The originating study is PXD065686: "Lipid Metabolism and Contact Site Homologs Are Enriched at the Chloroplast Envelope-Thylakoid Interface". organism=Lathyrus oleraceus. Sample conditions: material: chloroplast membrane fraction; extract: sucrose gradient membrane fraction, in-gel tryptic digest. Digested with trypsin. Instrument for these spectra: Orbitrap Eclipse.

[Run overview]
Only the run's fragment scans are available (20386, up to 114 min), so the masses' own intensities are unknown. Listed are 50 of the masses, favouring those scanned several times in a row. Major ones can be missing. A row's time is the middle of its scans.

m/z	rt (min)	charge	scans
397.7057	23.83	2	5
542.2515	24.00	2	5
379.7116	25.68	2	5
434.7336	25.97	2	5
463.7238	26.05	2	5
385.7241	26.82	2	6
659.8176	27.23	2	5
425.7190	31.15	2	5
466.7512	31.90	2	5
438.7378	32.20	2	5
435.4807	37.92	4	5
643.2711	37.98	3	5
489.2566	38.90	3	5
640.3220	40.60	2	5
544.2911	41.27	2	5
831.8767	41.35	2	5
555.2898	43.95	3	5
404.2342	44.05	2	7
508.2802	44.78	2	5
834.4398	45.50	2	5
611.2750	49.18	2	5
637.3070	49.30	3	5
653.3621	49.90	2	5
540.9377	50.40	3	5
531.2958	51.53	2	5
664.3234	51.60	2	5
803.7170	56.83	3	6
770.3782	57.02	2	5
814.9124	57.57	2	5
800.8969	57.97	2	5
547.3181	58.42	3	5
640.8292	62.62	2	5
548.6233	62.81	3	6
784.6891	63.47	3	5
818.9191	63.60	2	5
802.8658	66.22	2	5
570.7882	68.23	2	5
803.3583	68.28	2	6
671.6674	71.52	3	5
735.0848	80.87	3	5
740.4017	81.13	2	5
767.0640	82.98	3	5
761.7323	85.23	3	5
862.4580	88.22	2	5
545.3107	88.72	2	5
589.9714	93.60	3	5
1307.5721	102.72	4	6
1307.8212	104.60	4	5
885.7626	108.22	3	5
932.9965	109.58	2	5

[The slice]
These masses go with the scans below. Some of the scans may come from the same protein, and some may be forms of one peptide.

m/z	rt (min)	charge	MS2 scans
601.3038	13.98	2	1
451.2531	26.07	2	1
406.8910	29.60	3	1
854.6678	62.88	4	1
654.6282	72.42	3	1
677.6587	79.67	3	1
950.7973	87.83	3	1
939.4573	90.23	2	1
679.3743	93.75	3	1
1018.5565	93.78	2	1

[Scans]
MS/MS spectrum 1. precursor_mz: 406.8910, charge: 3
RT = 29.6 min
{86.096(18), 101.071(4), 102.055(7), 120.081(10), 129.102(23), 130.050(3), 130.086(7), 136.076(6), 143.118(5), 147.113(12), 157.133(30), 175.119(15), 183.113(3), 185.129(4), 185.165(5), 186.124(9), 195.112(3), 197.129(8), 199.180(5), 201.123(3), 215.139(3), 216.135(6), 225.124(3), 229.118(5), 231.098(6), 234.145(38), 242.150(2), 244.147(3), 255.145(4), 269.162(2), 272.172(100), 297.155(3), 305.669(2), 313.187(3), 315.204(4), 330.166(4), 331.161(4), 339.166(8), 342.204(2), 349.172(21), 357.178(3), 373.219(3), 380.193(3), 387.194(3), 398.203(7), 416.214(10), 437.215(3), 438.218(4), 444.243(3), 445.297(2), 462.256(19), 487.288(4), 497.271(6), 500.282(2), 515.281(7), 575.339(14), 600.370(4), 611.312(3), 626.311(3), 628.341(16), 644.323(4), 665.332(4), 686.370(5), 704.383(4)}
Peptide: GKTEVELLDSK
Confidence: 0.99
From: DNA gyrase subunit A, chloroplastic/mitochondrial (KIW84_061240, A0A9D4W3W8)
Peak identities:
- y2, 234.15
- y1-H2O, 129.10
- y3, 349.17
- y4, 462.26
- L/I immonium, 86.10
- y5, 575.34
- y1, 147.11
- b4, 416.21
- b2, 186.12
- b4-H2O, 398.20
- y1-NH3, 130.09
- E immonium, 102.06
- b5, 515.28
- y2-H2O, 216.14
- b5-H2O, 497.27
- y6-H2O, 686.37
- y6, 704.38
- b6, 644.32
- y3-H2O, 331.16
- internal TEV, 330.17
- a5, 487.29
- b6-H2O, 626.31
- y4-H2O, 444.24
- internal VEL, 342.20
- b3-H2O, 269.16

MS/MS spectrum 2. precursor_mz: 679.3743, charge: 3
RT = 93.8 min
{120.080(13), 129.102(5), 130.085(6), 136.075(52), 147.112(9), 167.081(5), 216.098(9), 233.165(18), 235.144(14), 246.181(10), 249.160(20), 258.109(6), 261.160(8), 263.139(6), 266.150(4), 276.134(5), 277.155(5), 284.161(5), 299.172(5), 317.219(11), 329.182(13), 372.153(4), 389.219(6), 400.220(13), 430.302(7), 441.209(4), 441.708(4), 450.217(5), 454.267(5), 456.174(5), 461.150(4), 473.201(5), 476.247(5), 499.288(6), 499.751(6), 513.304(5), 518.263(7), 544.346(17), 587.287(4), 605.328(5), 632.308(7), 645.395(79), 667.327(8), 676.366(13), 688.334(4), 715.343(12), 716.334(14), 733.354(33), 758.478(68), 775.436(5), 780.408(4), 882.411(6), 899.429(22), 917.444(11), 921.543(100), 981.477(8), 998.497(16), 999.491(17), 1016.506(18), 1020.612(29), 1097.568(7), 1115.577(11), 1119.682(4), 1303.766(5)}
Peptide: LFQENTPSVVYITNLAVK
Confidence: 0.99
From: Protease Do-like 1 (KIW84_011471, A0A9D5GUQ2)
Peak identities:
- y8, 921.54
- y6, 645.40
- y7, 758.48
- Y immonium, 136.08
- b6, 733.35
- y9, 1020.61
- b8-H2O, 899.43
- internal YI-CO, 249.16
- b9, 1016.51
- a2, 233.17
- y5, 544.35
- b9-H2O, 998.50
- b6-NH3, 716.33
- internal VY-CO, 235.14
- internal TNLA, 400.22
- internal ITN, 329.18
- F immonium, 120.08
- b6-H2O, 715.34
- y3, 317.22
- b10, 1115.58
- b8, 917.44
- y2, 246.18
- y1, 147.11
- internal NT, 216.10
- b2, 261.16
- b4, 518.26
- b5, 632.31
- y4, 430.30
- b10-H2O, 1097.57
- b3, 389.22
- internal VY, 263.14
- y1-NH3, 130.09
- internal QE, 258.11
- y1-H2O, 129.10
- internal NLA, 299.17
- y12, 1303.77
- internal FQ, 276.13
- internal PSV, 284.16
- internal YI, 277.16
- internal QENT, 473.20
- y10, 1119.68
- internal QEN, 372.15
- internal PSV-H2O, 266.15

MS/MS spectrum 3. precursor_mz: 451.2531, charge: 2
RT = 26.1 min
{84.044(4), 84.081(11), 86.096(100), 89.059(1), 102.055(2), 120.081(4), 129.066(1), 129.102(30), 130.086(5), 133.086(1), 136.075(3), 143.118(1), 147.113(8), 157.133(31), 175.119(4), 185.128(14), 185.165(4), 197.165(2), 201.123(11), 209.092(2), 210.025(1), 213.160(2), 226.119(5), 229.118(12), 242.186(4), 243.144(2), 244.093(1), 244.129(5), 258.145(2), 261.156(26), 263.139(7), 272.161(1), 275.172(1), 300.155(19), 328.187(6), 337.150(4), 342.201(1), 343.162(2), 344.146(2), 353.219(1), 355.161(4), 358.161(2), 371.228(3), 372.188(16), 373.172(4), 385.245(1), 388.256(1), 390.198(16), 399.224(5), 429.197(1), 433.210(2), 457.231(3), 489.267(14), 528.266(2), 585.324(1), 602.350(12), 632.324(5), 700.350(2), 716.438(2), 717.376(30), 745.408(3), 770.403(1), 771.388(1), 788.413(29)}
Peptide: IADLVENK
Confidence: 0.99
From: DNA gyrase subunit A, chloroplastic/mitochondrial (KIW84_061240, A0A9D4W3W8)
Peak identities:
- L/I immonium, 86.10
- a2, 157.13
- y1-H2O, 129.10
- y6, 717.38
- y7, 788.41
- y2, 261.16
- b3, 300.16
- y3, 390.20
- y3-H2O, 372.19
- y4, 489.27
- b2, 185.13
- internal DL, 229.12
- y5, 602.35
- internal DL-CO, 201.12
- K-NH3 immonium, 84.08
- y1, 147.11
- internal DLV, 328.19
- y1-NH3, 130.09
- internal ADLV, 399.22
- y2-NH3, 244.13
- internal LV-CO, 185.17
- y3-NH3, 373.17
- E-H2O immonium, 84.04
- internal DLVE, 457.23
- internal LV, 213.16
- y6-NH3, 700.35
- y2-H2O, 243.14
- internal VEN, 343.16
- E immonium, 102.06
- y7-H2O, 770.40
- internal EN, 244.09
- internal LVE, 342.20
- a3, 272.16
- y7-NH3, 771.39
- y5-NH3, 585.32

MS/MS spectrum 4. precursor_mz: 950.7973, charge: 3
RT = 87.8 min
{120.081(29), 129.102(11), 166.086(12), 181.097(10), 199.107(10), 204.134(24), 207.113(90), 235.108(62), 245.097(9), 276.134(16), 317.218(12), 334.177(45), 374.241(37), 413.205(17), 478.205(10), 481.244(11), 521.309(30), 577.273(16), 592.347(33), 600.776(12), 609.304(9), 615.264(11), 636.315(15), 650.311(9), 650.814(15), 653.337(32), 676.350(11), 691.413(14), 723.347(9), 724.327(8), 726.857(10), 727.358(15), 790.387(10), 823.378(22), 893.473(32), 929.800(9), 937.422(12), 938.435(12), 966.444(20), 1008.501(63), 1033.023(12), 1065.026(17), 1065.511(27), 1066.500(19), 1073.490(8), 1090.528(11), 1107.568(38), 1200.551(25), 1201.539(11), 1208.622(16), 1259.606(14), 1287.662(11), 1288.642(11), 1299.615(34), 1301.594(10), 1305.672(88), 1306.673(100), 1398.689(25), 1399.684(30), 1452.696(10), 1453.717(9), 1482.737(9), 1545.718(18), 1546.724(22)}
Peptide: SFVFQNPDHQVVM(+15.99)PTVDSDVAFGLGK
Confidence: 0.99
From: ABC transporter I member 10 (KIW84_052005, A0A9D4WQY7)
Peak identities:
- y13 13C, 1306.67
- a2, 207.11
- y13, 1305.67
- y10, 1008.50
- b2, 235.11
- b3, 334.18
- y11, 1107.57
- y4, 374.24
- b11, 1299.62
- y6, 592.35
- y13 2+, 653.34
- y9, 893.47
- y5, 521.31
- b12 13C, 1399.68
- F immonium, 120.08
- b10, 1200.55
- b12, 1398.69
- y2, 204.13
- b13 13C, 1546.72
- b13, 1545.72
- internal PTVD, 413.21
- internal FQ, 276.13
- y12, 1208.62
- internal PDHQV, 577.27
- y14 2+ 13C, 727.36
- y7, 691.41
- b10 2+, 600.78
- y3, 317.22
- y13-H2O, 1287.66
- y13-NH3, 1288.64
- internal PTVDSD, 615.26
- y1-H2O, 129.10
- b4, 481.24
- internal PT, 199.11
- internal PT-H2O, 181.10
- internal PDHQ, 478.21
- y14 2+, 726.86
- y14, 1452.70
- b6, 723.35
- internal M(+15.99)P, 245.10
- b5, 609.30
- b11 2+, 650.31

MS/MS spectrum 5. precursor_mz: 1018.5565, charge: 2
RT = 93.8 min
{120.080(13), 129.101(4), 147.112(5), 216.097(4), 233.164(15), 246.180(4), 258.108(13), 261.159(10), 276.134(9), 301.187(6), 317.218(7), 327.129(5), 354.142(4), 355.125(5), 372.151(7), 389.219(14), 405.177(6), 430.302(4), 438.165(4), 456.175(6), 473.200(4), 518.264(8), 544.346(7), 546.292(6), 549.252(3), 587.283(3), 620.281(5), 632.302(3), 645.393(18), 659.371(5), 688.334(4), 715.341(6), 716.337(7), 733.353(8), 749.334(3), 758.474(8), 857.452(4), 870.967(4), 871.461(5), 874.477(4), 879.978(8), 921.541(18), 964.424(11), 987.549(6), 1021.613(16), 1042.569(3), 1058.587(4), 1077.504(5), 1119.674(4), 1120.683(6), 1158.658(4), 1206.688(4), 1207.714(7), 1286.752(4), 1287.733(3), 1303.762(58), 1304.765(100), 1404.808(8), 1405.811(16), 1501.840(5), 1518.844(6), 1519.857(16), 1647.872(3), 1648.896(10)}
Same neutral mass as scan 2, in a different charge state and at about the same time. The peaks in common include scan 2's y3, y4, y5, y6, y7, y8, y10 and y12.
Peptide: LFQENTPSVVYITNLAVK
Confidence: 0.99
From: Protease Do-like 1 (KIW84_011471, A0A9D5GUQ2)
Peak identities:
- y12, 1303.76
- y8, 921.54
- y6, 645.39
- a2, 233.16
- b3, 389.22
- F immonium, 120.08
- internal QE, 258.11
- b2, 261.16
- internal FQ, 276.13
- y16-NH3 2+, 879.98
- b6, 733.35
- y7, 758.47
- y13, 1404.81
- b4, 518.26
- internal QEN, 372.15
- y3, 317.22
- y5, 544.35
- y14, 1518.84
- internal PSVVY, 546.29
- b6-H2O, 715.34
- internal FQE, 405.18
- y10 13C, 1120.68
- y1, 147.11
- internal PSVVYI, 659.37
- y14-NH3, 1501.84
- internal NT, 216.10
- y10, 1119.67
- internal QENT, 473.20
- internal QEN-H2O, 354.14
- y4, 430.30
- y2, 246.18
- y1-H2O, 129.10
- b5, 632.30
- y15, 1647.87

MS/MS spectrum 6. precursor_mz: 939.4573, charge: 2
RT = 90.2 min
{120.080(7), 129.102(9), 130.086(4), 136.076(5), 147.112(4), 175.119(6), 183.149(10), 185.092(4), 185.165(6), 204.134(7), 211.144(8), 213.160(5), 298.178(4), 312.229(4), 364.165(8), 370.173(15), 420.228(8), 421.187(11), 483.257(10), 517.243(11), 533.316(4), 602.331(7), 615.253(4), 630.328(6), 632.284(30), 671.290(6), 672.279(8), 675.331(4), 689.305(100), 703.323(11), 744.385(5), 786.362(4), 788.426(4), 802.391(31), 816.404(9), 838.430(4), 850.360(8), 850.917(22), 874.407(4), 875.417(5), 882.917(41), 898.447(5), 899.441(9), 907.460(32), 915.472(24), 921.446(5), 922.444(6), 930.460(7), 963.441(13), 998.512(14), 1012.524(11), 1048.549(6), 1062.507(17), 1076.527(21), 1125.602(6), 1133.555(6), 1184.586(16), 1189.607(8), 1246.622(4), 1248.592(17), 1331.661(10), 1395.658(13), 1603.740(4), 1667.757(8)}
Peptide: IPSGQFWM(+15.99)LLGPNGC(+57.02)GK
Confidence: 0.99
From: ABC transporter I member 10 (KIW84_052005, A0A9D4WQY7)
Peak identities:
- y7, 689.31
- y16 2+, 882.92
- parent-CH4SO 2+, 907.46
- y8, 802.39
- y6, 632.28
- y9, 915.47
- y16-CH4SO 2+, 850.92
- b9, 1076.53
- y10, 1062.51
- y11, 1248.59
- y11-CH4SO, 1184.59
- internal PSGQ, 370.17
- y10-CH4SO, 998.51
- b8, 963.44
- y12, 1395.66
- internal PSGQF, 517.24
- y4, 421.19
- internal PSGQFW, 703.32
- b9-CH4SO, 1012.52
- b5, 483.26
- y12-CH4SO, 1331.66
- a2, 183.15
- y1-H2O, 129.10
- b7, 816.40
- b8-CH4SO, 899.44
- y7-NH3, 672.28
- y15, 1667.76
- y3, 364.17
- b10, 1189.61
- b2, 211.14
- a6, 602.33
- y2, 204.13
- F immonium, 120.08
- parent-H2O 2+, 930.46
- b6, 630.33
- y9-NH3, 898.45
- y1, 147.11
- internal PS, 185.09
- b11, 1246.62
- y1-NH3, 130.09
- y16-NH3 2+, 874.41
- b3, 298.18
- y6-NH3, 615.25

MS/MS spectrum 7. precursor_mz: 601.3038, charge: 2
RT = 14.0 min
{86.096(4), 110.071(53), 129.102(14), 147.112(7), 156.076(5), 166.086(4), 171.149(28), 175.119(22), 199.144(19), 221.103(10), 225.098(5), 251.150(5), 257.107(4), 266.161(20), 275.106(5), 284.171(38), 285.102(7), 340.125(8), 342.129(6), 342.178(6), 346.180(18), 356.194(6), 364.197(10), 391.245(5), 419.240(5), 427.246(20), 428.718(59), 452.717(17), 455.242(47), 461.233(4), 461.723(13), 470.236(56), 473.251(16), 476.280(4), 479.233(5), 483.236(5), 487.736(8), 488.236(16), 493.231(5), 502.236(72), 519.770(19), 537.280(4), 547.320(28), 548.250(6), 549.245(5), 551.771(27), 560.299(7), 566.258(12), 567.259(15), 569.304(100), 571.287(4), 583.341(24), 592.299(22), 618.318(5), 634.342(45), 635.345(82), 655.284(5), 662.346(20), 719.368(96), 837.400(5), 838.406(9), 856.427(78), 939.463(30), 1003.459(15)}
Peptide: VVM(+15.99)HGDATSIR
Confidence: 0.99
From: ABC transporter I member 10 (KIW84_052005, A0A9D4WQY7)
Peak identities:
- parent-CH4SO 2+, 569.30
- y7, 719.37
- y8, 856.43
- y9 2+, 502.24
- y8 2+, 428.72
- y9-CH4SO 2+, 470.24
- H immonium, 110.07
- a4, 455.24
- y9-CH4SO, 939.46
- a2, 171.15
- y5, 547.32
- y10 2+, 551.77
- y1, 175.12
- parent-H2O 2+, 592.30
- y6, 662.35
- b2, 199.14
- y10-CH4SO 2+, 519.77
- b3, 346.18
- y9, 1003.46
- y8-H2O, 838.41
- internal M(+15.99)H, 285.10
- b4, 483.24
- y9-H2O 2+, 493.23
- b4-CH4SO, 419.24
- b6, 655.28
- y4, 476.28
- L/I immonium, 86.10
- internal M(+15.99)H-CO, 257.11

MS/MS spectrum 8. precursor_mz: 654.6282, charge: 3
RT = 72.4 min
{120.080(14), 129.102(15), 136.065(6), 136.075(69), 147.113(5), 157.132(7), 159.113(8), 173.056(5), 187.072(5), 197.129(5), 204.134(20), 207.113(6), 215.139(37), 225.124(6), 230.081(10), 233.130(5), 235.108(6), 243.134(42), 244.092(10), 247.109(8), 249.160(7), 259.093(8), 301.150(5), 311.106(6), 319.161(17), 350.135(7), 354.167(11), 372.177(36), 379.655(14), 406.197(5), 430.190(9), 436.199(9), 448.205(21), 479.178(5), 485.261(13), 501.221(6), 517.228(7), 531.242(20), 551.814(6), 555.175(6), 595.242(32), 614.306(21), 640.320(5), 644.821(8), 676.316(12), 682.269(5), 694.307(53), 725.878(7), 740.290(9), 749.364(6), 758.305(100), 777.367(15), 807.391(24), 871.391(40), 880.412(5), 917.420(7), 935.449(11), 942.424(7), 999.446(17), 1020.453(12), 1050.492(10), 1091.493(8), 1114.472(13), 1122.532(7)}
Peptide: LEELEYADGAIYM(+15.99)EDGK
Confidence: 0.99
From: ABC transporter I member 10 (KIW84_052005, A0A9D4WQY7)
Peak identities:
- y6, 758.31
- Y immonium, 136.08
- y6-CH4SO, 694.31
- b2, 243.13
- y7, 871.39
- a2, 215.14
- b3, 372.18
- y5, 595.24
- y7-CH4SO, 807.39
- y4, 448.21
- b5, 614.31
- y5-CH4SO, 531.24
- y2, 204.13
- y3, 319.16
- y9, 999.45
- b6, 777.37
- y1-H2O, 129.10
- y6 2+, 379.66
- y10, 1114.47
- b4, 485.26
- b9, 1020.45
- b3-H2O, 354.17
- y9-CH4SO, 935.45
- internal ADG, 244.09
- y7 2+, 436.20
- y4-H2O, 430.19
- y6-H2O, 740.29
- b10, 1091.49
- internal EE, 259.09
- internal YAD, 350.14
- y8, 942.42
- internal YA-CO, 207.11
- internal YM(+15.99)ED, 555.18
- internal YA, 235.11
- internal YM(+15.99), 311.11
- internal EELE, 501.22
- b2-H2O, 225.12
- internal AD, 187.07
- internal LEY, 406.20
- y3-H2O, 301.15
- y1, 147.11
- internal DG, 173.06
- internal EYAD, 479.18

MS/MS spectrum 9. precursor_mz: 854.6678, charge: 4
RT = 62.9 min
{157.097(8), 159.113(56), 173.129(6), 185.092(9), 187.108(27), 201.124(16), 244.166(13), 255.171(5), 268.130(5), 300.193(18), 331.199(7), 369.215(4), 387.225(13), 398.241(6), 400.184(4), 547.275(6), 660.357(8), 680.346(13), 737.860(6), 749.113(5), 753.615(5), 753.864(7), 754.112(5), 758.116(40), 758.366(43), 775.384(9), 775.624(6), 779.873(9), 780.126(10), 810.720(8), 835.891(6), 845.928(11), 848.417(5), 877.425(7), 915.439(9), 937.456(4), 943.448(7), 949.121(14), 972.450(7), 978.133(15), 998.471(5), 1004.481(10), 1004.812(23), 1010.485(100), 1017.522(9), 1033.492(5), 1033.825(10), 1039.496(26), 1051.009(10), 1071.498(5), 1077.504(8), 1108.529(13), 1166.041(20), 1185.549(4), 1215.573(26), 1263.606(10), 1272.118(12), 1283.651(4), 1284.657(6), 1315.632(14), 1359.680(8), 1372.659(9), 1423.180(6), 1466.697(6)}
Peptide: unknown

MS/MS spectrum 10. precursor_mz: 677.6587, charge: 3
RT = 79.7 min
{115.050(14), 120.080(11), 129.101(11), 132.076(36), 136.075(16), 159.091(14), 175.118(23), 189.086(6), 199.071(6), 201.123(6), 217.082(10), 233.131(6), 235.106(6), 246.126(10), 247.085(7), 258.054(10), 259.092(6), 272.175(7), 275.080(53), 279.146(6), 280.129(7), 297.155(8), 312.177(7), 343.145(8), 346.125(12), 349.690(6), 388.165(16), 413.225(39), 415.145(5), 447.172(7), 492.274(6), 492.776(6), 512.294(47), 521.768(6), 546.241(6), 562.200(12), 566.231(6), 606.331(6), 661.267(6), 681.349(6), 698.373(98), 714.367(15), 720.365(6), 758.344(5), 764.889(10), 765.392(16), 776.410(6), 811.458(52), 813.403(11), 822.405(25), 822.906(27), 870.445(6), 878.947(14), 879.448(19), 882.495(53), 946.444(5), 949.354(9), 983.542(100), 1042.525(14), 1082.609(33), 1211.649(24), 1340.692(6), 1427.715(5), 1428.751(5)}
Peptide: NC(+57.02)LDTSEEVTALWVTHR
Confidence: 0.99
From: ABC transporter I member 10 (KIW84_052005, A0A9D4WQY7)
Peak identities:
- y8, 983.54
- y5, 698.37
- b2, 275.08
- y7, 882.50
- y6, 811.46
- y4, 512.29
- y3, 413.23
- y9, 1082.61
- y14 2+ 13C, 822.91
- y14 2+, 822.41
- y10, 1211.65
- y1, 175.12
- y15 2+ 13C, 879.45
- y13 2+ 13C, 765.39
- b3, 388.17
- y12 2+, 714.37
- y15 2+, 878.95
- W immonium, 159.09
- internal SEE, 346.13
- y14-H2O 2+, 813.40
- b2-NH3, 258.05
- y13 2+, 764.89
- internal DT, 217.08
- b8, 949.35
- y2, 312.18
- internal TSEE, 447.17
- a2, 247.09
- internal TS, 189.09
- y11, 1340.69
- y5 2+, 349.69
- y10 2+, 606.33
- internal EE, 259.09
- internal DT-H2O, 199.07
- y8 2+ 13C, 492.78
- internal VT, 201.12
- y8 2+, 492.27
- y5-NH3, 681.35
- y12, 1427.72

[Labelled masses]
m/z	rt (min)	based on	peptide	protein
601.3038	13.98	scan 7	VVM(+15.99)HGDATSIR	ABC transporter I member 10 (A0A9D4WQY7)
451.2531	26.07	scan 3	IADLVENK	DNA gyrase subunit A, chloroplastic/mitochondrial (A0A9D4W3W8)
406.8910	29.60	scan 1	GKTEVELLDSK	DNA gyrase subunit A, chloroplastic/mitochondrial (A0A9D4W3W8)
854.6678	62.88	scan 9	not assigned	-
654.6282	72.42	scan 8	LEELEYADGAIYM(+15.99)EDGK	ABC transporter I member 10 (A0A9D4WQY7)
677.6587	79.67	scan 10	NC(+57.02)LDTSEEVTALWVTHR	ABC transporter I member 10 (A0A9D4WQY7)
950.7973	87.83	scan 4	SFVFQNPDHQVVM(+15.99)PTVDSDVAFGLGK	ABC transporter I member 10 (A0A9D4WQY7)
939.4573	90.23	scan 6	IPSGQFWM(+15.99)LLGPNGC(+57.02)GK	ABC transporter I member 10 (A0A9D4WQY7)
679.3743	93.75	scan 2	LFQENTPSVVYITNLAVK	Protease Do-like 1 (A0A9D5GUQ2)
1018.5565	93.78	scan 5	LFQENTPSVVYITNLAVK	Protease Do-like 1 (A0A9D5GUQ2)

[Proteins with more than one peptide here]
- Scans 1 and 3: 2 peptides of DNA gyrase subunit A, chloroplastic/mitochondrial (KIW84_061240, A0A9D4W3W8). These scans cover residues 335-345 and 369-376 of its 942 residues.
- Scans 4, 6, 7, 8 and 10: 5 peptides of ABC transporter I member 10 (KIW84_052005, A0A9D4WQY7). These scans cover residues 75-91, 116-141 and 217-261 of its 277 residues.